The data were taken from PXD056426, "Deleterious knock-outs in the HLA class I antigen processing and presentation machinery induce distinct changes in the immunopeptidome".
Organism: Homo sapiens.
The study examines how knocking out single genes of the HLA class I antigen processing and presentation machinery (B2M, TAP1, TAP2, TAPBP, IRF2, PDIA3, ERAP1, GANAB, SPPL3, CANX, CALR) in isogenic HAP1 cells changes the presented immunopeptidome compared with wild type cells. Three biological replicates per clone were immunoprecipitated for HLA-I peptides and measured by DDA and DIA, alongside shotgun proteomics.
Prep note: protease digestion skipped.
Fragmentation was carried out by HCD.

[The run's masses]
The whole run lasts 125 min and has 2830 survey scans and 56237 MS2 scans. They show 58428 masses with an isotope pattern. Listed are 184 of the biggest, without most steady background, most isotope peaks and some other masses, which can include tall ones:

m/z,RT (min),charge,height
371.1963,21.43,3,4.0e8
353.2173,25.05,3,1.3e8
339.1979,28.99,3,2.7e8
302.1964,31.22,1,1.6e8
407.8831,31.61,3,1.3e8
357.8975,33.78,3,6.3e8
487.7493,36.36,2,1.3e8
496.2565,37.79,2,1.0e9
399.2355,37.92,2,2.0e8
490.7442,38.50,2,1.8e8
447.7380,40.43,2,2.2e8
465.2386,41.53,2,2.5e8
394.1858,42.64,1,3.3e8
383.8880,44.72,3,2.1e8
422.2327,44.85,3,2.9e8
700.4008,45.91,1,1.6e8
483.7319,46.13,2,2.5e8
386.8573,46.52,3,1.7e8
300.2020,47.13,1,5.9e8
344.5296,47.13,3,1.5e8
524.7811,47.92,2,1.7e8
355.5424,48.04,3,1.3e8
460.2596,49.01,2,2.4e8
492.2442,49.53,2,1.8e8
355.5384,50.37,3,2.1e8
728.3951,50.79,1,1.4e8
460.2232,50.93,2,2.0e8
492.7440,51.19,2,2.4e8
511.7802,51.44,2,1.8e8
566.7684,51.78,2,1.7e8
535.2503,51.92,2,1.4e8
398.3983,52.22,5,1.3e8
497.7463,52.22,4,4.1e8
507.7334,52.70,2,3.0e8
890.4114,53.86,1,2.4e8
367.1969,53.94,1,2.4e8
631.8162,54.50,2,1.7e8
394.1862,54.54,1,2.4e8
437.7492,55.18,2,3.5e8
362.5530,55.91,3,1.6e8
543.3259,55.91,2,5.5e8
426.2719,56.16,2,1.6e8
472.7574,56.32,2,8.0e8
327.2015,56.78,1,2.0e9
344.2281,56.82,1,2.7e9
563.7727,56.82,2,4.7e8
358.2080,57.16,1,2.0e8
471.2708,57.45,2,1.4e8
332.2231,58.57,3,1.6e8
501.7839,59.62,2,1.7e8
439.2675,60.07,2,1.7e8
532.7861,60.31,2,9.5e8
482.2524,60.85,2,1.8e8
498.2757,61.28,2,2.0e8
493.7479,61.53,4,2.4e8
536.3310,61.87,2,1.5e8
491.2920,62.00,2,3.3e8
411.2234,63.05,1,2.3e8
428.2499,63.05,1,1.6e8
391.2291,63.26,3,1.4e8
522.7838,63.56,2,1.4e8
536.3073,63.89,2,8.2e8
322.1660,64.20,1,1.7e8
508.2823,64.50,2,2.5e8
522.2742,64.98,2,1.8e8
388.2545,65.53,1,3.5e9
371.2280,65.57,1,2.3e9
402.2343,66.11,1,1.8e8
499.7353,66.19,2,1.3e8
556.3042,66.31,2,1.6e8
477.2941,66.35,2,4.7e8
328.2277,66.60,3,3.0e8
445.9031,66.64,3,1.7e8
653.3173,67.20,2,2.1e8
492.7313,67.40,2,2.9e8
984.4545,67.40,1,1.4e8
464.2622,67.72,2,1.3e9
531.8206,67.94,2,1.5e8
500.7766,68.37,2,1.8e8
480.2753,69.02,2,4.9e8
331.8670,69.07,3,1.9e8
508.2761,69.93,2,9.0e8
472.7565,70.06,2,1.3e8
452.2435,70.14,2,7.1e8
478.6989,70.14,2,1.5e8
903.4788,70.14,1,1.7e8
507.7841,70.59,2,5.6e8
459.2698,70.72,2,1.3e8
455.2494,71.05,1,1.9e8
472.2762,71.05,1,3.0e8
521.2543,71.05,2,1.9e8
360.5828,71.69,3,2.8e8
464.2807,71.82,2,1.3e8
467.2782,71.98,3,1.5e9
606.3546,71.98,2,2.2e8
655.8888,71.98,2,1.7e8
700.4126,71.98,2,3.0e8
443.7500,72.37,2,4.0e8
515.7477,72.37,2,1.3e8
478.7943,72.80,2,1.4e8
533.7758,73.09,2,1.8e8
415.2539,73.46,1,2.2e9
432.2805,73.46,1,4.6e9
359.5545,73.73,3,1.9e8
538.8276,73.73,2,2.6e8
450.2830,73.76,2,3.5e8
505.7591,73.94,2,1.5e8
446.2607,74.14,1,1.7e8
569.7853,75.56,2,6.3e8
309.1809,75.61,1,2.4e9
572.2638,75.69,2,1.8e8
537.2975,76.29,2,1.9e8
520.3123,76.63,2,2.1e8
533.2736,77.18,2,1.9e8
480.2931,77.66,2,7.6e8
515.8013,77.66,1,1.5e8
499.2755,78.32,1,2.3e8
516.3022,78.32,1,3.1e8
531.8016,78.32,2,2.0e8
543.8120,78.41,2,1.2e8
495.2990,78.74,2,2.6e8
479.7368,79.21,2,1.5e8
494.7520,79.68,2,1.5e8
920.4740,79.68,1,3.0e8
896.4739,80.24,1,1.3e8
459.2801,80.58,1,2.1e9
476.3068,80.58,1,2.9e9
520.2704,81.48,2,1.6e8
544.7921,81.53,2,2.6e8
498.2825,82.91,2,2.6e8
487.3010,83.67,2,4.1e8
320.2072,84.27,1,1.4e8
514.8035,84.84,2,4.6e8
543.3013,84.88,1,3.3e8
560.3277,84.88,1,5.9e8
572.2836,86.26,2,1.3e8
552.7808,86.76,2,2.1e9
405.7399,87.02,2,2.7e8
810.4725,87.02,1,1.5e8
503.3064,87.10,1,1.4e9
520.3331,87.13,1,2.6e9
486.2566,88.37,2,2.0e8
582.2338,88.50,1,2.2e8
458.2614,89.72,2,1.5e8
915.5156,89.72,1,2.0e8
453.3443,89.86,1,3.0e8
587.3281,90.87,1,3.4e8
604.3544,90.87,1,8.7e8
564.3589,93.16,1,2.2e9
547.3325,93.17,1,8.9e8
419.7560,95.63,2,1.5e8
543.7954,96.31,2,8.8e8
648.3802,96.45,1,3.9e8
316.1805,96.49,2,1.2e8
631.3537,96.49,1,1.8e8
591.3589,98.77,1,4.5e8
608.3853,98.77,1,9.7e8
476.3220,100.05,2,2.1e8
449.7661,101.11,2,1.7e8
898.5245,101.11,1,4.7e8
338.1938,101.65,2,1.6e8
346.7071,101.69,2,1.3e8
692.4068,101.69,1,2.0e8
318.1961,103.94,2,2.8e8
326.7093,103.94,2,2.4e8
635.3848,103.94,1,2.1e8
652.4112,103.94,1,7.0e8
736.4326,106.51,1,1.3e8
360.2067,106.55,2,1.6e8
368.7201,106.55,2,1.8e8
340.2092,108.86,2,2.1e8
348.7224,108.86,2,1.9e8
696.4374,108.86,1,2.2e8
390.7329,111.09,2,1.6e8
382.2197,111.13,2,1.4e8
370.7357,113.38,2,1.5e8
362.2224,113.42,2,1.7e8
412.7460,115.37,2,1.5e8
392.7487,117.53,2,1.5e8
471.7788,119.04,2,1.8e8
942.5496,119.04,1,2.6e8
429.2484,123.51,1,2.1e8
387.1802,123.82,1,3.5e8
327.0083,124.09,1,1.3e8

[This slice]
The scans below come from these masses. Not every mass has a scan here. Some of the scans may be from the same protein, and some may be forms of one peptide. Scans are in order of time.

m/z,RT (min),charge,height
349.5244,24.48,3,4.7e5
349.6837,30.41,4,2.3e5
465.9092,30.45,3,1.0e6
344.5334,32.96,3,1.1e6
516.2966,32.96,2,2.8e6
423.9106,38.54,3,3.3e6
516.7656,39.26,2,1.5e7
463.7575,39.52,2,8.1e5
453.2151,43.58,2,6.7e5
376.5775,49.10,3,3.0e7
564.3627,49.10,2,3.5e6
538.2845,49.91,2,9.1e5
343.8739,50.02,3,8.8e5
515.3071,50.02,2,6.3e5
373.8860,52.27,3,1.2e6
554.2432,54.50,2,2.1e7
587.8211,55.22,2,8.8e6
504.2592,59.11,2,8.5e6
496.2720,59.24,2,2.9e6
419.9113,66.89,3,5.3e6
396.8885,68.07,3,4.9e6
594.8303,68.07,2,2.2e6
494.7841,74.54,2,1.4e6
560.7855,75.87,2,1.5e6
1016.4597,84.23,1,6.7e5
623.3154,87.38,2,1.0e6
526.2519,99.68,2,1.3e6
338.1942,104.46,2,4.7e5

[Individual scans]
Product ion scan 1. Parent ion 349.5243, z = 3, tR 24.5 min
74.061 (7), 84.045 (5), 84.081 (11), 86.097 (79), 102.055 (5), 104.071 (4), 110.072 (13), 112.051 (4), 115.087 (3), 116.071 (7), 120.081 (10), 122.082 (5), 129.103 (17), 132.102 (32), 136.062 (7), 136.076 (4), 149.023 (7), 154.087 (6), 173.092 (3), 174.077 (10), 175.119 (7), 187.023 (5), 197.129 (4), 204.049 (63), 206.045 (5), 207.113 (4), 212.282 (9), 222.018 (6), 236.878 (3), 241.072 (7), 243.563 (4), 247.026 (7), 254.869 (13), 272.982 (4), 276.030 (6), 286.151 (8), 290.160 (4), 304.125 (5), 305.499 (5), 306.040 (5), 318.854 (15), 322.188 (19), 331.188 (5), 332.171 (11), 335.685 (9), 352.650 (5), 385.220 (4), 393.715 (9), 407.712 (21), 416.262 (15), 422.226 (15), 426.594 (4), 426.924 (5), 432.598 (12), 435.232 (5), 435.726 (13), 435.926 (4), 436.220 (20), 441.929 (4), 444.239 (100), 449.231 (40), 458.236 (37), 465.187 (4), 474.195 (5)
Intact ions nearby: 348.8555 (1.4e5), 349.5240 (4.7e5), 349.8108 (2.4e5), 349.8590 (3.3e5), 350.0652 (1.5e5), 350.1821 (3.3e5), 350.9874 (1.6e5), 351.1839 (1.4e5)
Labelled peaks:
132.102 → y1
286.151 → b2
385.220 → b3
335.685 → b5++
407.712 → b7++
458.236 → b8++
449.231 → b8-H2O++
74.061 → immonium T
84.045 → immonium E-H2O
86.097 → immonium L/I
102.055 → immonium E
Sequence: REVERSGTL
P(correct): 98%

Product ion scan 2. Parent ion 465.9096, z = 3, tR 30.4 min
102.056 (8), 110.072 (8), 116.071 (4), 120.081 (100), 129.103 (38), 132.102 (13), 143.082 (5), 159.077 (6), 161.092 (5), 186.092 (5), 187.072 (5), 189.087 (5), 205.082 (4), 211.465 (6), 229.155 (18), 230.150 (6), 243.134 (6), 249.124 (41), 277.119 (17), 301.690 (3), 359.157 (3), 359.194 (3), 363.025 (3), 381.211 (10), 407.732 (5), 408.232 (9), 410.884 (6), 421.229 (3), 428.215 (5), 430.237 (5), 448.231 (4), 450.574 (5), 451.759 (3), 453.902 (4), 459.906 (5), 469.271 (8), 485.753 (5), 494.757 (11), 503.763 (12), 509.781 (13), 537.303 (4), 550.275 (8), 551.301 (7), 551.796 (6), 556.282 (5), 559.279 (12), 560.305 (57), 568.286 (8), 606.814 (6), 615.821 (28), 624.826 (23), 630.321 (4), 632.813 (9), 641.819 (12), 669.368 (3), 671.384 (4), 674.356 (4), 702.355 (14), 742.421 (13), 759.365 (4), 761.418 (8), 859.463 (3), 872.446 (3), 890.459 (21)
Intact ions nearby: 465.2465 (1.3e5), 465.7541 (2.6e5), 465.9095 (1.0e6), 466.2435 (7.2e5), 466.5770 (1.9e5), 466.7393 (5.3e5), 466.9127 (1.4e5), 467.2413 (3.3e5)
Labelled peaks:
132.102 → y1
761.418 → y6
381.211 → y6++
890.459 → y7
509.781 → y8++
560.305 → y9++
624.826 → y10++
277.119 → b2
568.286 → b9++
632.813 → b10++
243.134 → y2-H2O
872.446 → y7-H2O
551.301 → y9-H2O++
551.796 → y9-NH3++
615.821 → y10-H2O++
249.124 → a2
459.906 → precursor-H2O+++
230.150 → internal TK
359.194 → internal ETK
102.056 → immonium E
120.081 → immonium F
Sequence: FETKESRKEEL
P(correct): 99%

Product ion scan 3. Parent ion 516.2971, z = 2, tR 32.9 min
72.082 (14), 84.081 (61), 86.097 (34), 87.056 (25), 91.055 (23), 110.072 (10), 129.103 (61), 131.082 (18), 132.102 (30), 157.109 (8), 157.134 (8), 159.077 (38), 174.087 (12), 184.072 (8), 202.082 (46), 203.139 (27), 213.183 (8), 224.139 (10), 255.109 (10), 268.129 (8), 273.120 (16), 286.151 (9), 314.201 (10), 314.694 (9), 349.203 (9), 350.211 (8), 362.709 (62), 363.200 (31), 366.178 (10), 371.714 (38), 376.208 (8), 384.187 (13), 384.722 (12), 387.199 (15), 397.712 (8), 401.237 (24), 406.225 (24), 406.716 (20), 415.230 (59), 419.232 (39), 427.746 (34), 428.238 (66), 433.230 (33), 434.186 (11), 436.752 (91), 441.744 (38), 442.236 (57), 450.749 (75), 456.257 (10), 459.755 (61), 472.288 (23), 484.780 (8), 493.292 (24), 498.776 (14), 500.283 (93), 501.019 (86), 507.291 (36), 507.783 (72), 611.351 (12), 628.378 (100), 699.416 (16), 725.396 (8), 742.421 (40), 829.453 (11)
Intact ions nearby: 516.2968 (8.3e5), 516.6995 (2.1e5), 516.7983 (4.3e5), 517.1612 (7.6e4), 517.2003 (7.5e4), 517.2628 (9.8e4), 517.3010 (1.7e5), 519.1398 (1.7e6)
Labelled peaks:
132.102 → y1
203.139 → y2
286.151 → b2
387.199 → b3
500.283 → b4
628.378 → b5
314.694 → b5++
742.421 → b6
371.714 → b6++
829.453 → b7
415.230 → b7++
450.749 → b8++
611.351 → b5-NH3
725.396 → b6-NH3
362.709 → b6-H2O++
363.200 → b6-NH3++
406.225 → b7-H2O++
406.716 → b7-NH3++
441.744 → b8-H2O++
442.236 → b8-NH3++
472.288 → a4
507.291 → precursor-H2O++
507.783 → precursor-NH3++
131.082 → internal SA-CO
159.077 → internal SA
174.087 → internal NS-CO
184.072 → internal NS-H2O
202.082 → internal NS
255.109 → internal NSA-H2O
273.120 → internal NSA
84.081 → immonium K-NH3
86.097 → immonium L/I
87.056 → immonium N
Sequence: RETLKNSAL
P(correct): 99%

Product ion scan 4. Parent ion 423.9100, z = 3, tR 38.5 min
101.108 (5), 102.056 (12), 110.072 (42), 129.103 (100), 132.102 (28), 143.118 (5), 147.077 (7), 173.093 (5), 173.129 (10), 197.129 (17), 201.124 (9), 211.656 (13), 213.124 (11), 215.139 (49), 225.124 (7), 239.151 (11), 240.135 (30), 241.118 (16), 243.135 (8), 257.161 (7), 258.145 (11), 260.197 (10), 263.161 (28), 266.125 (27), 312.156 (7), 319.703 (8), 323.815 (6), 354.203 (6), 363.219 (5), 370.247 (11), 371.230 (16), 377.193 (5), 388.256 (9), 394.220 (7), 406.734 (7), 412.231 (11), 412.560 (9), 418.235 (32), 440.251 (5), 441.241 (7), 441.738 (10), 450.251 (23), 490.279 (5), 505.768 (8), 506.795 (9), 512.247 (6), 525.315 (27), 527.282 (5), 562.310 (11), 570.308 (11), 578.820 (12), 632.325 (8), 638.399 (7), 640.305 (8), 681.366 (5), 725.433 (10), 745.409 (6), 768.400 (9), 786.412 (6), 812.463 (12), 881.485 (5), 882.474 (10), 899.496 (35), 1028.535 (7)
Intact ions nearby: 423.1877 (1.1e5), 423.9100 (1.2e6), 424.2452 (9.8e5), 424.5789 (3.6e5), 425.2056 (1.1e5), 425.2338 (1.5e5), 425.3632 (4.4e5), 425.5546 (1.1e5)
Labelled peaks:
132.102 → y1
260.197 → y2
388.256 → y3
525.315 → y4
263.161 → y4++
638.399 → y5
319.703 → y5++
725.433 → y6
363.219 → y6++
812.463 → y7
406.734 → y7++
899.496 → y8
450.251 → y8++
506.795 → y9++
258.145 → b2
371.230 → b3
632.325 → b6
745.409 → b7
882.474 → b8
441.738 → b8++
505.768 → b9++
370.247 → y3-H2O
881.485 → y8-H2O
562.310 → y10-H2O++
240.135 → b2-H2O
241.118 → b2-NH3
354.203 → b3-NH3
440.251 → b4-H2O
527.282 → b5-H2O
101.108 → a1
418.235 → precursor-NH3+++
173.129 → internal LS-CO
201.124 → internal LS
215.139 → internal EL-CO
225.124 → internal EL-H2O
243.135 → internal EL
257.161 → internal QK
266.125 → internal HQ
394.220 → internal HQK
102.056 → immonium E
110.072 → immonium H
Sequence: KELSSSLHQKL
P(correct): 99%

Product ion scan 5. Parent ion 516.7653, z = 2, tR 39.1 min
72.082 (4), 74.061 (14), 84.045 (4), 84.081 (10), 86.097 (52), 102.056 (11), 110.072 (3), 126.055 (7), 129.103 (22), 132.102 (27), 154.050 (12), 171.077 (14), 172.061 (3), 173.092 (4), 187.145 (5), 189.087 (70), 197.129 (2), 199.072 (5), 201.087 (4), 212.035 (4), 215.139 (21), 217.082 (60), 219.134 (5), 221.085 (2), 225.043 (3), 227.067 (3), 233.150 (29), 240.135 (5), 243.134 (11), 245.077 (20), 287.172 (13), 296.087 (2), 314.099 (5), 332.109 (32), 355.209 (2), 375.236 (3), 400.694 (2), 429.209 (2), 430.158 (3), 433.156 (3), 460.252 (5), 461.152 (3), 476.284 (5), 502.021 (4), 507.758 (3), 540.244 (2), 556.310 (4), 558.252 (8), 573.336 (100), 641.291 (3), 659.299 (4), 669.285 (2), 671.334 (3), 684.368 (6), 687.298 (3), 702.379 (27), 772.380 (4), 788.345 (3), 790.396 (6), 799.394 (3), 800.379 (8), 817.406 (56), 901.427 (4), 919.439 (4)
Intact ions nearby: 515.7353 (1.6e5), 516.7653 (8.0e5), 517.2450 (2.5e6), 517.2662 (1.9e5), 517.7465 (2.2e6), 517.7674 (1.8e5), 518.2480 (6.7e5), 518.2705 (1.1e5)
Labelled peaks:
132.102 → y1
233.150 → y2
790.396 → y7
919.439 → y8
243.134 → b2
671.334 → b6
800.379 → b7
400.694 → b7++
901.427 → b8
772.380 → y7-H2O
215.139 → a2
507.758 → precursor-H2O++
429.209 → internal KNDA
430.158 → internal NDAE
74.061 → immonium T
84.045 → immonium E-H2O
84.081 → immonium K-NH3
86.097 → immonium L/I
102.056 → immonium E
Sequence: IEKNDAETL
P(correct): 98%
Likely interfering peptide: SEDEPTRSL, charge 2, m/z 517.25; its peaks: b2 217.082, y2 219.134, b3 332.109, y3 375.236, b4 461.152, y4 476.284, y5 573.336, y6 702.379, y7 817.406

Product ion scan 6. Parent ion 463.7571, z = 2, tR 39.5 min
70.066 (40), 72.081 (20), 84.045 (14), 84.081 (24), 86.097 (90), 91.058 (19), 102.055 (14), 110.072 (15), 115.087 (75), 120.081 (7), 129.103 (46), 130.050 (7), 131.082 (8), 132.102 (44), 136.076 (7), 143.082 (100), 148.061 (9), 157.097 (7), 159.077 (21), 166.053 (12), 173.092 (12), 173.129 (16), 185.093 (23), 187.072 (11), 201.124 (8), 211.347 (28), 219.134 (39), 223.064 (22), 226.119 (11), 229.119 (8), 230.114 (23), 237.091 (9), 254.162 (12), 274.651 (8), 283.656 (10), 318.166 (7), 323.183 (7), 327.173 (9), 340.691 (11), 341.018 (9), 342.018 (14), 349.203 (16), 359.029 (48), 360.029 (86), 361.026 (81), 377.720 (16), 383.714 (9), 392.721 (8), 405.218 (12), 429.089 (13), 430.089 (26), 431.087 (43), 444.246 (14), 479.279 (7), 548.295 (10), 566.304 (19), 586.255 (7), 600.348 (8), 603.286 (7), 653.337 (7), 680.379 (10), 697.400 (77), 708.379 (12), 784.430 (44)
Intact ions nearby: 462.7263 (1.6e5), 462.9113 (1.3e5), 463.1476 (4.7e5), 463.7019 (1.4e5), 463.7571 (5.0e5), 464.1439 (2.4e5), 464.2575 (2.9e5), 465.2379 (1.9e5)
Labelled peaks:
132.102 → y1
219.134 → y2
444.246 → y4
600.348 → y5
697.400 → y6
349.203 → y6++
784.430 → y7
392.721 → y7++
143.082 → b2
230.114 → b3
708.379 → b7
201.124 → y2-H2O
680.379 → y6-NH3
340.691 → y6-NH3++
383.714 → y7-H2O++
115.087 → a2
131.082 → internal AS-CO
157.097 → internal SP-CO
159.077 → internal AS
185.093 → internal SP
226.119 → internal PQ
254.162 → internal PR
566.304 → internal PRPQS
70.066 → immonium P
84.045 → immonium Q-NH3
86.097 → immonium L/I
Sequence: AASPRPQSL
P(correct): 99%

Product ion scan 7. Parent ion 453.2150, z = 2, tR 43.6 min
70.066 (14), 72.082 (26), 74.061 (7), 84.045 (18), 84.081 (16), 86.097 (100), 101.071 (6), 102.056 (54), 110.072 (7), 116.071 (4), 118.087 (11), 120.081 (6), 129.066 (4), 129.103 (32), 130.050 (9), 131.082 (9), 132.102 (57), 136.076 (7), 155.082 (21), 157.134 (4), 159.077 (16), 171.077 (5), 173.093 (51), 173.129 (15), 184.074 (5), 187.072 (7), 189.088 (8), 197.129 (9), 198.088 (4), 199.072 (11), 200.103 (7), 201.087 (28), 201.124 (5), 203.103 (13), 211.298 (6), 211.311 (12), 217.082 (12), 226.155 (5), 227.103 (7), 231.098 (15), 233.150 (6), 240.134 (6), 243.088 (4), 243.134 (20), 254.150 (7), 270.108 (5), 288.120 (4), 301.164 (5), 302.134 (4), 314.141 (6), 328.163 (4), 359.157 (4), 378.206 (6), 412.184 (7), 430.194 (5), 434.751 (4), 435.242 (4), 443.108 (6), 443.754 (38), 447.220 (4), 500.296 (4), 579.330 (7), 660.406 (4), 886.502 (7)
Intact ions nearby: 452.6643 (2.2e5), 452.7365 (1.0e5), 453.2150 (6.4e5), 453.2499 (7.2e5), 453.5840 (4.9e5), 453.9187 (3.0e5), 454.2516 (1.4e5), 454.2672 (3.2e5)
Labelled peaks:
132.102 → y1
231.098 → b2
302.134 → b3
359.157 → b4
430.194 → b5
243.134 → y2-H2O
412.184 → b5-H2O
74.061 → a1
203.103 → a2
200.103 → internal AGA
328.163 → internal AGAQ
84.045 → immonium E-H2O
86.097 → immonium L/I
101.071 → immonium Q
102.056 → immonium E
Sequence: TEAGAQSEL
P(correct): 98%

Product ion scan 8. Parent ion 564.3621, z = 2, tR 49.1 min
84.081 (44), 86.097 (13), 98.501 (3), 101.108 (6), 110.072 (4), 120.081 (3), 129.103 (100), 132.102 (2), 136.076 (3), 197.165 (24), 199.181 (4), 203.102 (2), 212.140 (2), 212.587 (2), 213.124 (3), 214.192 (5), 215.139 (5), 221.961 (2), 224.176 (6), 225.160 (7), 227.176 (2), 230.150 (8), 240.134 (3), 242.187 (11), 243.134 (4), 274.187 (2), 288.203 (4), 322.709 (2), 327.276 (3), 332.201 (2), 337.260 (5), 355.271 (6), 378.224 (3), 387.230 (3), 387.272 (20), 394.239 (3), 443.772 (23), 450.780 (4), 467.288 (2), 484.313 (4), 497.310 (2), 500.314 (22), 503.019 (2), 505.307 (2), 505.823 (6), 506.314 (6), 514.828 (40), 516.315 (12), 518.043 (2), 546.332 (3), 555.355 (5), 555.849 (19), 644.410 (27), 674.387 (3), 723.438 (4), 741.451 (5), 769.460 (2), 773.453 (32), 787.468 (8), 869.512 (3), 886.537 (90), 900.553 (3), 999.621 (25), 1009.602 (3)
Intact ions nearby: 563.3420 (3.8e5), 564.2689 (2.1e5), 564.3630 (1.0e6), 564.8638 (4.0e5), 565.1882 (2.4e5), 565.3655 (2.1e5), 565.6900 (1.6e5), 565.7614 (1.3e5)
Labelled peaks:
274.187 → y2
387.272 → y3
516.315 → y4
644.410 → y5
322.709 → y5++
773.453 → y6
387.230 → y6++
886.537 → y7
443.772 → y7++
999.621 → y8
500.314 → y8++
242.187 → b2
355.271 → b3
484.313 → b4
741.451 → b6
505.823 → b8++
378.224 → y6-H2O++
869.512 → y7-NH3
224.176 → b2-H2O
225.160 → b2-NH3
337.260 → b3-H2O
467.288 → b4-NH3
723.438 → b6-H2O
497.310 → b8-NH3++
101.108 → a1
214.192 → a2
327.276 → a3
555.355 → precursor-H2O++
555.849 → precursor-NH3++
199.181 → internal IL-CO
215.139 → internal LE-CO
227.176 → internal IL
243.134 → internal LE
84.081 → immonium K-NH3
86.097 → immonium L/I
Sequence: KILEKEIRV
P(correct): 99%

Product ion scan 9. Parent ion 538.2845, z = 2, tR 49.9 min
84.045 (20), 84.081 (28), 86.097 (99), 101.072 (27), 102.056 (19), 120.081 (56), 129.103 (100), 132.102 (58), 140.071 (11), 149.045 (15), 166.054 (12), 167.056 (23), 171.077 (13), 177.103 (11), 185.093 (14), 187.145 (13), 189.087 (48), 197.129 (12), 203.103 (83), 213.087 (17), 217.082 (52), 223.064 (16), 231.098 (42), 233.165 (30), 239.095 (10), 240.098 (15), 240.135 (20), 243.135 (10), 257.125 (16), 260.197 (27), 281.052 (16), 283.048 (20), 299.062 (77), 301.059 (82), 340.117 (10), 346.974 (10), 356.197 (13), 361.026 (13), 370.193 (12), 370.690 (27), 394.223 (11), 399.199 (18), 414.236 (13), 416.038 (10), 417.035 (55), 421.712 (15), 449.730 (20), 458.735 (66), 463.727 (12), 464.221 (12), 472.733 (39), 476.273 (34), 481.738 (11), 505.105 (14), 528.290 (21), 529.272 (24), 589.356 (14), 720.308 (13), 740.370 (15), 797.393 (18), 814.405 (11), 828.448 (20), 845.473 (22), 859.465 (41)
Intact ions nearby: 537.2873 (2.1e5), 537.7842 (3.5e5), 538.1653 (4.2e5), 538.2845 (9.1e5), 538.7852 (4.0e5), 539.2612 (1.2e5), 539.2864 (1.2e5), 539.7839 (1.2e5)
Labelled peaks:
132.102 → y1
260.197 → y2
476.273 → y4
589.356 → y5
845.473 → y7
231.098 → b2
828.448 → y7-NH3
414.236 → y7-H2O++
213.087 → b2-H2O
464.221 → b8-NH3++
203.103 → a2
84.045 → immonium E-H2O
84.081 → immonium K-NH3
86.097 → immonium L/I
101.072 → immonium Q
102.056 → immonium E
Sequence: TEQQISEKL
P(correct): 99%

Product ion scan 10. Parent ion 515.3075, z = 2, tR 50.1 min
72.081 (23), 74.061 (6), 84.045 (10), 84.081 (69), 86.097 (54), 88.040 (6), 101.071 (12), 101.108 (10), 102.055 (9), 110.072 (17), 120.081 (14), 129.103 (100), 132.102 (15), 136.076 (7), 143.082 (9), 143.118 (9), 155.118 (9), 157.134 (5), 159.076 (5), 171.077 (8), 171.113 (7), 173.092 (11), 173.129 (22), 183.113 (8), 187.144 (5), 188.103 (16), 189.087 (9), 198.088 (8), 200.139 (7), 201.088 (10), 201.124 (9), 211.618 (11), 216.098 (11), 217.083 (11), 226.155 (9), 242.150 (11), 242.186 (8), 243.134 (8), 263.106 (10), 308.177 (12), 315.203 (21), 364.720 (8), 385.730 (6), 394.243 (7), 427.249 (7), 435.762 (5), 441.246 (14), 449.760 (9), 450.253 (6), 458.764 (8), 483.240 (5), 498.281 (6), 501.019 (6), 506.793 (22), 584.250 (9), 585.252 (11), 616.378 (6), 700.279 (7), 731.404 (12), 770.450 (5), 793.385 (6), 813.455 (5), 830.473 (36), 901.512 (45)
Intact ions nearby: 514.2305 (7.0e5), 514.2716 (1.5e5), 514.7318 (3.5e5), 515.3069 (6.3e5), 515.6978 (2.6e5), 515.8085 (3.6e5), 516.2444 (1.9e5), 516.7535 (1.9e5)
Labelled peaks:
132.102 → y1
616.378 → y5
731.404 → y6
830.473 → y7
901.512 → y8
200.139 → b2
770.450 → b7
385.730 → b7++
449.760 → b8++
242.150 → y2-H2O
243.134 → y2-NH3
183.113 → b2-NH3
441.246 → b8-NH3++
101.108 → a1
506.793 → precursor-NH3++
72.081 → immonium V
84.045 → immonium Q-NH3
84.081 → immonium K-NH3
86.097 → immonium L/I
88.040 → immonium D
101.071 → immonium Q
Sequence: KAVDRSLQL
P(correct): 99%

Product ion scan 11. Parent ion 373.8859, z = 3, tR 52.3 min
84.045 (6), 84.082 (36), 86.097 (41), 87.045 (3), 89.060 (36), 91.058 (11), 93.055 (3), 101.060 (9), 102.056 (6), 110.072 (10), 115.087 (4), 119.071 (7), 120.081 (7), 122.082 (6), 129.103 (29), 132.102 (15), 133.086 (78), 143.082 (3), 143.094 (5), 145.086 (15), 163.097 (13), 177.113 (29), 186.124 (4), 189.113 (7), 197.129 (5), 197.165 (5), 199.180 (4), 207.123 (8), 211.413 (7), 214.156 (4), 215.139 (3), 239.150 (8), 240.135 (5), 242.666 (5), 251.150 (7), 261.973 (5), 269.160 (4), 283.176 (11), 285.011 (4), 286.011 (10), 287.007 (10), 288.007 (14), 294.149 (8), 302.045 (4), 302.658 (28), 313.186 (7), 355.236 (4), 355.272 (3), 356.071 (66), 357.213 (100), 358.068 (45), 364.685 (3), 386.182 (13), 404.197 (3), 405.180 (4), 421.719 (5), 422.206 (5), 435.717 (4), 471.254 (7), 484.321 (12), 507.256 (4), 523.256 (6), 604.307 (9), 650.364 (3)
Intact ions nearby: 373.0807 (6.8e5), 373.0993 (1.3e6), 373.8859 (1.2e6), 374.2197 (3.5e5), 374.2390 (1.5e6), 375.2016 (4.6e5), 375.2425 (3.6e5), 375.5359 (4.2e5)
Labelled peaks:
294.149 → y2
422.206 → y3
523.256 → y4
355.272 → b3
404.197 → y3-H2O
405.180 → y3-NH3
84.045 → immonium E-H2O
84.082 → immonium K-NH3
86.097 → immonium L/I
102.056 → immonium E
Sequence: KLLELTQKM[Oxidation]
P(correct): 90%

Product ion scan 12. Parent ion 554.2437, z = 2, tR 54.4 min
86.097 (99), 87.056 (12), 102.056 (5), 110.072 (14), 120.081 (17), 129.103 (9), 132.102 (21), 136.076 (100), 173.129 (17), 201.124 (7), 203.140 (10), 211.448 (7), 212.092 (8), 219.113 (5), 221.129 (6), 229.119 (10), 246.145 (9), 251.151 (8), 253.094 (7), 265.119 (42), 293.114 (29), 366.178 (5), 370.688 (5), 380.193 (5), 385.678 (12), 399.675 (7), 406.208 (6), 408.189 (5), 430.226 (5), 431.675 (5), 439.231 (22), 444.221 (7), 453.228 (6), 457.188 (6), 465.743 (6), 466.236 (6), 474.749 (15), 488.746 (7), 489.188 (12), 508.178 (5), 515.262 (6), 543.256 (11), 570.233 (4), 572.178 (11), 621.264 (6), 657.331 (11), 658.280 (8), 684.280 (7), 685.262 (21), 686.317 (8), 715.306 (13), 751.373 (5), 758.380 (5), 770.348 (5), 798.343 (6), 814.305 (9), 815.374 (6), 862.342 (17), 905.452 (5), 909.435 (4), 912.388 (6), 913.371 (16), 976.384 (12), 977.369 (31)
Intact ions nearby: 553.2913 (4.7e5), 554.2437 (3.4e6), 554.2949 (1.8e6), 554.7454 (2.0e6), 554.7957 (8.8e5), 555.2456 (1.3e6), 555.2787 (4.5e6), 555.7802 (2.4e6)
Labelled peaks:
132.102 → y1
246.145 → y2
815.374 → y7
408.189 → y7++
293.114 → b2
543.256 → b4
658.280 → b5
715.306 → b6
862.342 → b7
431.675 → b7++
976.384 → b8
229.119 → y2-NH3
684.280 → y6-H2O
685.262 → y6-NH3
751.373 → y7-CH4SO
798.343 → y7-NH3
399.675 → y7-NH3++
912.388 → b8-CH4SO
265.119 → a2
515.262 → a4
251.151 → internal IH
253.094 → internal HD
366.178 → internal IHD
380.193 → internal EIH
86.097 → immonium L/I
87.056 → immonium N
102.056 → immonium E
110.072 → immonium H
136.076 → immonium Y
Sequence: YEIHDGM[Oxidation]NL
P(correct): 99%

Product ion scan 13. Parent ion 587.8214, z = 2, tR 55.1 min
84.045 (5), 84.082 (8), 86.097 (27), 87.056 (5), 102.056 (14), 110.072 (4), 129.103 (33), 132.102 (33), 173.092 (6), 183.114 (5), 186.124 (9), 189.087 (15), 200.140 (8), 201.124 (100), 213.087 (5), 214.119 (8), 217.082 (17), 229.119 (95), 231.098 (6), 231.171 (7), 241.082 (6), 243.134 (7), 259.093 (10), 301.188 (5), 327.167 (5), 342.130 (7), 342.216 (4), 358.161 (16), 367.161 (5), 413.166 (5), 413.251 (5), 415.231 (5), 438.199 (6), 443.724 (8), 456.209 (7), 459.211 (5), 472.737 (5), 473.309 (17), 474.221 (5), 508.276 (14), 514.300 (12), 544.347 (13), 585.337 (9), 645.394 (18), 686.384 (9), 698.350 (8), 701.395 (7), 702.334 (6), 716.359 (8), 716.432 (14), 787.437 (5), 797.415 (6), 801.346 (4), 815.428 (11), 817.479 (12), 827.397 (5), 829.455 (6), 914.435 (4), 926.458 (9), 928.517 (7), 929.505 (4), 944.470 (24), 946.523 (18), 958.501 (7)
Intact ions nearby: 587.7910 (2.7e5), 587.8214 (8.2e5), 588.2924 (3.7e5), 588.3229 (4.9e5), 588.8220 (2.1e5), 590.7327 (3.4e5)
Labelled peaks:
132.102 → y1
231.171 → y2
473.309 → y4
544.347 → y5
645.394 → y6
716.432 → y7
817.479 → y8
946.523 → y9
229.119 → b2
358.161 → b3
459.211 → b4
702.334 → b7
944.470 → b9
472.737 → b9++
928.517 → y9-H2O
929.505 → y9-NH3
926.458 → b9-H2O
201.124 → a2
173.092 → internal TA
186.124 → internal NV-CO
200.140 → internal AK
213.087 → internal ET-H2O
214.119 → internal NV
231.098 → internal ET
241.082 → internal EE-H2O
259.093 → internal EE
301.188 → internal TAK
342.216 → internal KNV
413.251 → internal AKNV
415.231 → internal TAKN
84.045 → immonium E-H2O
84.082 → immonium K-NH3
86.097 → immonium L/I
87.056 → immonium N
102.056 → immonium E
Sequence: VEETATAKNVL
P(correct): 99%

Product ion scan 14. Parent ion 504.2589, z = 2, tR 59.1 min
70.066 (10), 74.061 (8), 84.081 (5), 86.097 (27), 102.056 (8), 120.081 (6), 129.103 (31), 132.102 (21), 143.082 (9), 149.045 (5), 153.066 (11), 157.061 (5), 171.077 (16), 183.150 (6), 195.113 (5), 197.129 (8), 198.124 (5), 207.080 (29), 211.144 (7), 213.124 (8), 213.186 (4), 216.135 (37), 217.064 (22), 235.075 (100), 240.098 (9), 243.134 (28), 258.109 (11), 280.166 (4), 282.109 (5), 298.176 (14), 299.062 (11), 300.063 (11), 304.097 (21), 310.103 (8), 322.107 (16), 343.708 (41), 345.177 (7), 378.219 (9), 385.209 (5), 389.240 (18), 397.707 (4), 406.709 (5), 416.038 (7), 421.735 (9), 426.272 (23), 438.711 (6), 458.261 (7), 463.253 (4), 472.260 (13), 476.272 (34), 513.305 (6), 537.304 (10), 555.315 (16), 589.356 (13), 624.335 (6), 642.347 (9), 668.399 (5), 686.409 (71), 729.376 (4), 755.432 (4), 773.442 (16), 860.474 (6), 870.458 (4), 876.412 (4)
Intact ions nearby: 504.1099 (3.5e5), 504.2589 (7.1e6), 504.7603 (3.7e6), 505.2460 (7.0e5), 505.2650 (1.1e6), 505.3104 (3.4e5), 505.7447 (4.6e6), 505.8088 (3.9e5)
Labelled peaks:
132.102 → y1
389.240 → y3
476.272 → y4
589.356 → y5
686.409 → y6
343.708 → y6++
773.442 → y7
860.474 → y8
235.075 → b2
322.107 → b3
876.412 → b8
438.711 → b8++
243.134 → y2-H2O
458.261 → y4-H2O
668.399 → y6-H2O
755.432 → y7-H2O
378.219 → y7-H2O++
421.735 → y8-H2O++
171.077 → b2-CH4SO
217.064 → b2-H2O
258.109 → b3-CH4SO
304.097 → b3-H2O
207.080 → a2
472.260 → precursor-CH4SO++
183.150 → internal PL-CO
198.124 → internal SK-H2O
211.144 → internal PL
216.135 → internal SK
280.166 → internal SPL-H2O
298.176 → internal SPL
345.177 → internal SKE
385.209 → internal SSPL
426.272 → internal PLSK
555.315 → internal PLSKE
70.066 → immonium P
84.081 → immonium K-NH3
86.097 → immonium L/I
102.056 → immonium E
Sequence: M[Oxidation]SSPLSKEL
P(correct): 99%

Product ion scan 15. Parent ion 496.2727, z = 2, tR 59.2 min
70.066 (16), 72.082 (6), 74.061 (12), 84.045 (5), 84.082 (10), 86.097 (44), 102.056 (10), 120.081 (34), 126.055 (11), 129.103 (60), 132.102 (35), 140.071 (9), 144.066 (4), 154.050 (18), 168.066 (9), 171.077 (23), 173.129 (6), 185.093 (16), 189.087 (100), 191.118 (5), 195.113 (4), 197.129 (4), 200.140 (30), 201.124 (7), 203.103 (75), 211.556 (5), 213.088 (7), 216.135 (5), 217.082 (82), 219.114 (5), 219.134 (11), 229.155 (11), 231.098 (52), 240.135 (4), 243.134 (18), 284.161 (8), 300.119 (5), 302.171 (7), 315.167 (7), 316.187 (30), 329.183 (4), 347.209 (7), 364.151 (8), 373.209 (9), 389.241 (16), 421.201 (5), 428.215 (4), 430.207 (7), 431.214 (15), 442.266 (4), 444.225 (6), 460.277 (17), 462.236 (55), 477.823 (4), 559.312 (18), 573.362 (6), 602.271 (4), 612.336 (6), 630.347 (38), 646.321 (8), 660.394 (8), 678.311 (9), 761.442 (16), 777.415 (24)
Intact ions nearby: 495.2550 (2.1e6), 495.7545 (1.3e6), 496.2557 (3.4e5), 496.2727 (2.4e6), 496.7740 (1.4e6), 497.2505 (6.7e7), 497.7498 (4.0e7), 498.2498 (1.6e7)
Labelled peaks:
132.102 → y1
389.241 → y3
460.277 → y4
573.362 → y5
660.394 → y6
761.442 → y7
231.098 → b2
243.134 → y2-H2O
442.266 → y4-H2O
213.088 → b2-H2O
74.061 → a1
203.103 → a2
284.161 → internal TSI-H2O
302.171 → internal TSI
329.183 → internal AKE
373.209 → internal TSIA
84.045 → immonium E-H2O
84.082 → immonium K-NH3
86.097 → immonium L/I
102.056 → immonium E
Sequence: TETSIAKEL
P(correct): 90%
Likely interfering peptide: SEFAKDPSL, charge 2, m/z 497.25; its peaks: b2 217.082, y2 219.134, y3 316.187, b3 364.151, y4 431.214, y5 559.312, y6 630.347, b6 678.311, y7 777.415

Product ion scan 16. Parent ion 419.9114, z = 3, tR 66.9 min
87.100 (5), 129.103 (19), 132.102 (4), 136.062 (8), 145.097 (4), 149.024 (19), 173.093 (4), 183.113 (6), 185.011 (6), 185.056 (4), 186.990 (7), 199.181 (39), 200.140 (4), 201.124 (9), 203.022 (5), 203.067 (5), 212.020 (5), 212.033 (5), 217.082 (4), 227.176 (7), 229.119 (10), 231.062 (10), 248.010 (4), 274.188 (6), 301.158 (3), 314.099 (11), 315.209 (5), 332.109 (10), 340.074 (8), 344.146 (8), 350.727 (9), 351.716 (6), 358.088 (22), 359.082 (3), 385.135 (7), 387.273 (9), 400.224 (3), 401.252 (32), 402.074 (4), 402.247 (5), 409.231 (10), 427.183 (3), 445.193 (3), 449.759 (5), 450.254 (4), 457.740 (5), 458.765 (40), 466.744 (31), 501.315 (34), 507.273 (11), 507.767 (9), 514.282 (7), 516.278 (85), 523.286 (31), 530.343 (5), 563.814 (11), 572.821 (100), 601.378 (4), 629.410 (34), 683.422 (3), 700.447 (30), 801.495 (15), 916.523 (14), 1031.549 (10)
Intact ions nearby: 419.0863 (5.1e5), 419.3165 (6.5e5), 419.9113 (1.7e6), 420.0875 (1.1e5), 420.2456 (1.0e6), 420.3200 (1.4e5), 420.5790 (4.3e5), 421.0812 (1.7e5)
Labelled peaks:
274.188 → y2
387.273 → y3
501.315 → y4
629.410 → y5
315.209 → y5++
700.447 → y6
350.727 → y6++
801.495 → y7
401.252 → y7++
916.523 → y8
458.765 → y8++
1031.549 → y9
516.278 → y9++
572.821 → y10++
227.176 → b2
683.422 → y6-NH3
449.759 → y8-H2O++
450.254 → y8-NH3++
507.273 → y9-H2O++
507.767 → y9-NH3++
563.814 → y10-H2O++
199.181 → a2
145.097 → internal TA-CO
173.093 → internal TA
200.140 → internal AK
201.124 → internal LD-CO
203.067 → internal DD-CO
217.082 → internal DT
229.119 → internal LD
231.062 → internal DD
314.099 → internal DDT-H2O
332.109 → internal DDT
344.146 → internal LDD
445.193 → internal LDDT
Sequence: ILDDTAKNLRV
P(correct): 99%

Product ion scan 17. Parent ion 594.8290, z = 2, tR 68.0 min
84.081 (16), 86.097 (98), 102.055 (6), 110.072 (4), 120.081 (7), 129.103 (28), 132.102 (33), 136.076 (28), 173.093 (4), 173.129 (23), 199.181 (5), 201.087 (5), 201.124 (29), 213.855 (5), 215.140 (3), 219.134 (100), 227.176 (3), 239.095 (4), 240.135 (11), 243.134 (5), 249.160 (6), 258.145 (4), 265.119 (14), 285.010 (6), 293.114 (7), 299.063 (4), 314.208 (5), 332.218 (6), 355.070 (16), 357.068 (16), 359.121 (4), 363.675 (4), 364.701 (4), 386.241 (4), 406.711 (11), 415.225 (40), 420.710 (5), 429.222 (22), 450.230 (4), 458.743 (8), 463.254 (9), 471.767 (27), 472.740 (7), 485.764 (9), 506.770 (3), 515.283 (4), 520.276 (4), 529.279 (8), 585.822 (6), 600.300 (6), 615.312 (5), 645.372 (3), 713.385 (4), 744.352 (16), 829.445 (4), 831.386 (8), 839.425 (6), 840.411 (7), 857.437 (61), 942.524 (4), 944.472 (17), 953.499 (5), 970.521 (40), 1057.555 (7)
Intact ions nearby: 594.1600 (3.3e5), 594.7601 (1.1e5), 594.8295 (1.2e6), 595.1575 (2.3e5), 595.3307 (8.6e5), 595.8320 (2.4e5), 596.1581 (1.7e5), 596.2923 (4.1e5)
Labelled peaks:
132.102 → y1
219.134 → y2
332.218 → y3
258.145 → b2
386.241 → b3
615.312 → b5
744.352 → b6
857.437 → b7
429.222 → b7++
970.521 → b8
485.764 → b8++
1057.555 → b9
529.279 → b9++
201.124 → y2-H2O
314.208 → y3-H2O
240.135 → b2-H2O
363.675 → b6-H2O++
839.425 → b7-H2O
840.411 → b7-NH3
420.710 → b7-NH3++
953.499 → b8-NH3
520.276 → b9-H2O++
829.445 → a7
942.524 → a8
585.822 → precursor-H2O++
199.181 → internal IL-CO
215.140 → internal EI-CO
227.176 → internal IL
243.134 → internal EI
359.121 → internal NDE
84.081 → immonium K-NH3
86.097 → immonium L/I
102.055 → immonium E
Sequence: KEKNDEILSL
P(correct): 99%

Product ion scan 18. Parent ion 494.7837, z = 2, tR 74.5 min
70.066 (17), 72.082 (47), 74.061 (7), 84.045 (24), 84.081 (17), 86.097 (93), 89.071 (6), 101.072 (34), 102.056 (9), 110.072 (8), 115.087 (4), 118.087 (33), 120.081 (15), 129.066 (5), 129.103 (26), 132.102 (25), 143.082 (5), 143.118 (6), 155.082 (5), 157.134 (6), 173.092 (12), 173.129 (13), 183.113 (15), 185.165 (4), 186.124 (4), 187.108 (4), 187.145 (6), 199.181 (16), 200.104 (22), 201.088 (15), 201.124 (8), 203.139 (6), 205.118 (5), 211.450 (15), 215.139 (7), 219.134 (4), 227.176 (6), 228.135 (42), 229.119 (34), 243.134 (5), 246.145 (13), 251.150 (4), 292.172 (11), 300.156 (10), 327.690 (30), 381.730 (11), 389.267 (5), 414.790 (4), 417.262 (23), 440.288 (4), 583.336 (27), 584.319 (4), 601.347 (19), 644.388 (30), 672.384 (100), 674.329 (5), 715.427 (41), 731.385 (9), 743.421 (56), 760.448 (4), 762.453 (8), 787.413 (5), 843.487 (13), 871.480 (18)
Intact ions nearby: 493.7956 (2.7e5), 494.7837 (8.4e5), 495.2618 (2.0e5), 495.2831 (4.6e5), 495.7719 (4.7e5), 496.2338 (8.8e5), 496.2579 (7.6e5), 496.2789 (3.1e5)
Labelled peaks:
118.087 → y1
246.145 → y2
417.262 → b3
601.347 → b5
672.384 → b6
743.421 → b7
871.480 → b8
228.135 → y2-H2O
229.119 → y2-NH3
300.156 → y3-NH3
583.336 → b5-H2O
584.319 → b5-NH3
292.172 → b5-H2O++
327.690 → b6-H2O++
389.267 → a3
644.388 → a6
715.427 → a7
843.487 → a8
115.087 → internal AA-CO
143.082 → internal AA
200.104 → internal AQ
70.066 → immonium P
72.082 → immonium V
84.045 → immonium Q-NH3
86.097 → immonium L/I
101.072 → immonium Q
120.081 → immonium F
Sequence: RLFPSAAQV
P(correct): 99%

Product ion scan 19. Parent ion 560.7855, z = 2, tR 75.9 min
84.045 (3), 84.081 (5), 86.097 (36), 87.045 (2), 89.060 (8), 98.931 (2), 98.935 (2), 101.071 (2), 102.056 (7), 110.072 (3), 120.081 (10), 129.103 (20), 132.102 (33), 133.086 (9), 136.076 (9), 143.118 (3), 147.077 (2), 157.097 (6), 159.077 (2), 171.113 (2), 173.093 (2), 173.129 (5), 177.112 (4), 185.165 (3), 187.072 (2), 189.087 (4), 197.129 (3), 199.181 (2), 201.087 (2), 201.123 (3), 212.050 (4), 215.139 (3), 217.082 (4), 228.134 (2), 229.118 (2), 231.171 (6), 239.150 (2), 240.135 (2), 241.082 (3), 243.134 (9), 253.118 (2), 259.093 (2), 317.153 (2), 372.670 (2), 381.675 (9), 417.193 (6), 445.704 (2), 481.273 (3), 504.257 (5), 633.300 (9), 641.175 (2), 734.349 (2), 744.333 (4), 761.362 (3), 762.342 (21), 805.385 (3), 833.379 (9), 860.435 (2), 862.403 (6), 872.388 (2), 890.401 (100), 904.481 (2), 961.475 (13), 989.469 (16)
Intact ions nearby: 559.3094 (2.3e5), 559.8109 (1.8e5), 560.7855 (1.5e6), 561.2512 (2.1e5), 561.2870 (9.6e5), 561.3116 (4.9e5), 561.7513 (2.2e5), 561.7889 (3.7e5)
Labelled peaks:
132.102 → y1
231.171 → y2
504.257 → b4
633.300 → b5
317.153 → b5++
762.342 → b6
381.675 → b6++
833.379 → b7
417.193 → b7++
890.401 → b8
445.704 → b8++
989.469 → b9
744.333 → b6-H2O
372.670 → b6-H2O++
872.388 → b8-H2O
734.349 → a6
805.385 → a7
862.403 → a8
961.475 → a9
129.103 → internal GV-CO
157.097 → internal GV
173.093 → internal EA-CO
201.087 → internal EA
228.134 → internal AGV
241.082 → internal EE-H2O
259.093 → internal EE
84.045 → immonium E-H2O
86.097 → immonium L/I
102.056 → immonium E
120.081 → immonium F
Sequence: REAFEEAGVL
P(correct): 99%

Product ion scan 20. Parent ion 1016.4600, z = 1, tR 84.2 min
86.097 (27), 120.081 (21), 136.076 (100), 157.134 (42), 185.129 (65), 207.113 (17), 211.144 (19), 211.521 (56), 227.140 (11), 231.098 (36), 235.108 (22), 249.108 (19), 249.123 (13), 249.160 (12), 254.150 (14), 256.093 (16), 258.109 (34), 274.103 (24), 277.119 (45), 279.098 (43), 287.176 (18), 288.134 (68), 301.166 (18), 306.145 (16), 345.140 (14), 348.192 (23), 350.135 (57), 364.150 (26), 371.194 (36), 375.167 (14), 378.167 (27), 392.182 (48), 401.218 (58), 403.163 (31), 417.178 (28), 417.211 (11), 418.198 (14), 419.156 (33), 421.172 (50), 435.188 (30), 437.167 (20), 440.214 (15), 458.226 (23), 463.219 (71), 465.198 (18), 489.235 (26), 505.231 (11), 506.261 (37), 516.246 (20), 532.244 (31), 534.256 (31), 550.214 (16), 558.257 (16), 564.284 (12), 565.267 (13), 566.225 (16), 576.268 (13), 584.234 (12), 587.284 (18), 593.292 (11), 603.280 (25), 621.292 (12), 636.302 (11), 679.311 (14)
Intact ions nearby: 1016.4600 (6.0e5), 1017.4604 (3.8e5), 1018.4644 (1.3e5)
Labelled peaks:
249.108 → y2
185.129 → b2
348.192 → b3
463.219 → b4
534.256 → b5
621.292 → b6
231.098 → y2-H2O
378.167 → y3-H2O
465.198 → y4-H2O
516.246 → b5-H2O
603.280 → b6-H2O
157.134 → a2
506.261 → a5
593.292 → a6
256.093 → internal DAS-H2O
274.103 → internal DAS
288.134 → internal ASF-H2O
306.145 → internal ASF
350.135 → internal YDA
364.150 → internal SFE
392.182 → internal LYD
421.172 → internal DASF
435.188 → internal ASFE
437.167 → internal YDAS
86.097 → immonium L/I
120.081 → immonium F
136.076 → immonium Y
Sequence: ALYDASFET
P(correct): 99%

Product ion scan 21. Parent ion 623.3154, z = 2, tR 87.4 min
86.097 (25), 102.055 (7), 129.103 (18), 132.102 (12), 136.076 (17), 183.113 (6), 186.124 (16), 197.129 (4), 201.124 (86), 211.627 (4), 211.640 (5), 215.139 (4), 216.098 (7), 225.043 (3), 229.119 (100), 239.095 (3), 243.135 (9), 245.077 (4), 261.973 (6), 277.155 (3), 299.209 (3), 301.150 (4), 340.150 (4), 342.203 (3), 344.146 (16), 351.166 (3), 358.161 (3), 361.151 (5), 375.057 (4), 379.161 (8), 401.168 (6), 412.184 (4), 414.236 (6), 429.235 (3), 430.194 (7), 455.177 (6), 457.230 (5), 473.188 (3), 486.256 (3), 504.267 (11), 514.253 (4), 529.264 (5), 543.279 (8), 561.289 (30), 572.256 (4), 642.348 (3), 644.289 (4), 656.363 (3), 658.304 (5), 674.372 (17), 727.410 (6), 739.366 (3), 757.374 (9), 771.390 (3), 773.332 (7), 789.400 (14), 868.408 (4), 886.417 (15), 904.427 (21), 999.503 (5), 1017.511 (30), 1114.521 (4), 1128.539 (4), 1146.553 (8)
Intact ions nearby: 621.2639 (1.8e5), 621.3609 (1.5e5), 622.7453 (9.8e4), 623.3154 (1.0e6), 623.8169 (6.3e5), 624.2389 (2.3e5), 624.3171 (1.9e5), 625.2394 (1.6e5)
Labelled peaks:
132.102 → y1
504.267 → y4
561.289 → y5
674.372 → y6
789.400 → y7
904.427 → y8
1017.511 → y9
1146.553 → y10
229.119 → b2
342.203 → b3
457.230 → b4
572.256 → b5
1114.521 → b10
243.135 → y2-H2O
358.161 → y3-H2O
486.256 → y4-H2O
543.279 → y5-H2O
656.363 → y6-H2O
771.390 → y7-H2O
886.417 → y8-H2O
999.503 → y9-H2O
1128.539 → y10-H2O
201.124 → a2
429.235 → a4
186.124 → internal GK
245.077 → internal DE
299.209 → internal LGK
301.150 → internal GKD
344.146 → internal LDD
401.168 → internal DDLG
414.236 → internal DLGK
430.194 → internal GKDE
473.188 → internal ELDD
86.097 → immonium L/I
102.055 → immonium E
Sequence: VELDDLGKDEL
P(correct): 99%

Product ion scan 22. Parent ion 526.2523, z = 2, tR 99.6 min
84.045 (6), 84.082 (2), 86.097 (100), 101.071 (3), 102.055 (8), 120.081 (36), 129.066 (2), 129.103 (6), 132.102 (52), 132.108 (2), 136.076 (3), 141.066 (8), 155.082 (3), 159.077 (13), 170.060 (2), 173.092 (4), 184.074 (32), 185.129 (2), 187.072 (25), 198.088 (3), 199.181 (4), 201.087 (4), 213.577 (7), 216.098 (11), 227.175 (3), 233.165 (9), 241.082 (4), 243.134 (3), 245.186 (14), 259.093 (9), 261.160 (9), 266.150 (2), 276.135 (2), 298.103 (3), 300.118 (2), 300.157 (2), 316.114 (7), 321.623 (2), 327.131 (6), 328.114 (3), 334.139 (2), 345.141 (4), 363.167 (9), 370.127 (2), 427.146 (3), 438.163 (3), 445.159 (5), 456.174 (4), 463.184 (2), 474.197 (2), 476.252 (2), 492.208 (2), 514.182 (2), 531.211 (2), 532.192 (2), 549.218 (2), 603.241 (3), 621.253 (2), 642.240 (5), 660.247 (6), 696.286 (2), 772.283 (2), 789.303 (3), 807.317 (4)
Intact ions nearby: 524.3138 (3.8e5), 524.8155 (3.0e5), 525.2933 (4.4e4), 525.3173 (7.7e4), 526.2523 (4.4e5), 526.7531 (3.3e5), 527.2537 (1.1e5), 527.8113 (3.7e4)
Labelled peaks:
132.102 → y1
245.186 → y2
187.072 → b2
316.114 → b3
445.159 → b4
532.192 → b5
660.247 → b6
807.317 → b7
227.175 → y2-H2O
298.103 → b3-H2O
427.146 → b4-H2O
514.182 → b5-H2O
642.240 → b6-H2O
789.303 → b7-H2O
159.077 → a2
198.088 → internal SQ-H2O
216.098 → internal SQ
233.165 → internal FL-CO
241.082 → internal EE-H2O
259.093 → internal EE
261.160 → internal FL
276.135 → internal QF
327.131 → internal ESQ-H2O
345.141 → internal ESQ
363.167 → internal SQF
476.252 → internal SQFL
492.208 → internal ESQF
84.045 → immonium E-H2O
86.097 → immonium L/I
101.071 → immonium Q
102.055 → immonium E
120.081 → immonium F
Sequence: GEEESQFLL
P(correct): 99%

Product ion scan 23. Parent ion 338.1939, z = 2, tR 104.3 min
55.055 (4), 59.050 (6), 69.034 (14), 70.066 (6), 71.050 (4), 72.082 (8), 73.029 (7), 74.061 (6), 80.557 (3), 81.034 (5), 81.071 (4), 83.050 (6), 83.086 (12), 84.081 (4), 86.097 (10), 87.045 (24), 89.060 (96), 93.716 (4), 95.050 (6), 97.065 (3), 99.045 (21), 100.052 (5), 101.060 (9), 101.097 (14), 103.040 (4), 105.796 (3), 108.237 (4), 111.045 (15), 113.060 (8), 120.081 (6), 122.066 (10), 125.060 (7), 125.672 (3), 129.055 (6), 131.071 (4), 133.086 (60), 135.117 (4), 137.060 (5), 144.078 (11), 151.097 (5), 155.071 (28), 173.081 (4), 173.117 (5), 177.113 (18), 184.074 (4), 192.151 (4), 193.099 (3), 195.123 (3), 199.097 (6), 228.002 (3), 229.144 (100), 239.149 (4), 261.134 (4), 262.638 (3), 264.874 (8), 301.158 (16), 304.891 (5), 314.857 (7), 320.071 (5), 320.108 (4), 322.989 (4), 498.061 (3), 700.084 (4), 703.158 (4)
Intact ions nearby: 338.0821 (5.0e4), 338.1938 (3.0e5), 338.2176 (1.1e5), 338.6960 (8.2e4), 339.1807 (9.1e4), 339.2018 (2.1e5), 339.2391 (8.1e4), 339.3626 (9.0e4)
Labelled peaks: no ion series assigned
Sequence: no peptide assigned

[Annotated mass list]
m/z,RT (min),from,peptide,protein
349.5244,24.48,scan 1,REVERSGTL,SARM1
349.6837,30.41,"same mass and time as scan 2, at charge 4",FETKESRKEEL,DSTN
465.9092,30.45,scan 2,FETKESRKEEL,DSTN
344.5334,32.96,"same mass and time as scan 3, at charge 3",RETLKNSAL,QARS1
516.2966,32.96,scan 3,RETLKNSAL,QARS1
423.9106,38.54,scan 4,KELSSSLHQKL,HMMR
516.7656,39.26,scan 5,IEKNDAETL,NCAPG
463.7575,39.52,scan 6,AASPRPQSL,NSD1
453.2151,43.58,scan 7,TEAGAQSEL,PDIA6
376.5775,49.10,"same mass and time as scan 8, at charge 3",KILEKEIRV,HMMR
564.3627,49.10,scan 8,KILEKEIRV,HMMR
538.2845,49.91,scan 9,TEQQISEKL,MIA3
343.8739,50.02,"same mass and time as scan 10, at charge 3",KAVDRSLQL,BICD1
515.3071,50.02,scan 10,KAVDRSLQL,BICD1
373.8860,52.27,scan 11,KLLELTQKM[Oxidation],MIA3
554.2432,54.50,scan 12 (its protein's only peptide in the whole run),YEIHDGM[Oxidation]NL,UBL5 (rests on one peptide)
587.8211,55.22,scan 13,VEETATAKNVL,NCAPG
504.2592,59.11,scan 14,M[Oxidation]SSPLSKEL,RPL26L1 (or a close relative)
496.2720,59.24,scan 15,TETSIAKEL,USP34
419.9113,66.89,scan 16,ILDDTAKNLRV,MIA3
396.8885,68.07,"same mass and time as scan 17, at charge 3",KEKNDEILSL,HMMR
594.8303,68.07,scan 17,KEKNDEILSL,HMMR
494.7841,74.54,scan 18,RLFPSAAQV,STEAP3
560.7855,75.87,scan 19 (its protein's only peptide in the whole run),REAFEEAGVL,NUDT19 (rests on one peptide)
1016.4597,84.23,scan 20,ALYDASFET,DSTN
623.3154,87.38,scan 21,VELDDLGKDEL,PDIA6
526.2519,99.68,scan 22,GEEESQFLL,USP34
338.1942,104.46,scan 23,unknown,-

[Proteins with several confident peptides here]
- Scans 2 and 20: 2 peptides of Destrin (DSTN, P60981). These scans cover residues 83-99 of its 165 residues.
- Scans 4, 8 and 17: 3 peptides of Hyaluronan mediated motility receptor (HMMR, O75330). These scans cover residues 85-93, 262-271 and 350-360 of its 724 residues.
- Scans 5 and 13: 2 peptides of Condensin complex subunit 3 (NCAPG, Q9BPX3). These scans cover residues 549-557 and 683-693 of its 1015 residues.
- Scans 7 and 21: 2 peptides of Protein disulfide-isomerase A6 (PDIA6, Q15084). These scans cover residues 337-345 and 430-440 of its 440 residues.
- Scans 9, 11 and 16: 3 peptides of Transport and Golgi organization protein 1 homolog (MIA3, Q5JRA6). These scans cover residues 1212-1220, 1278-1288 and 1625-1633 of its 1907 residues.
- Scans 15 and 22: 2 peptides of Ubiquitin carboxyl-terminal hydrolase 34 (USP34, Q70CQ2). These scans cover residues 357-365 and 2453-2461 of its 3546 residues.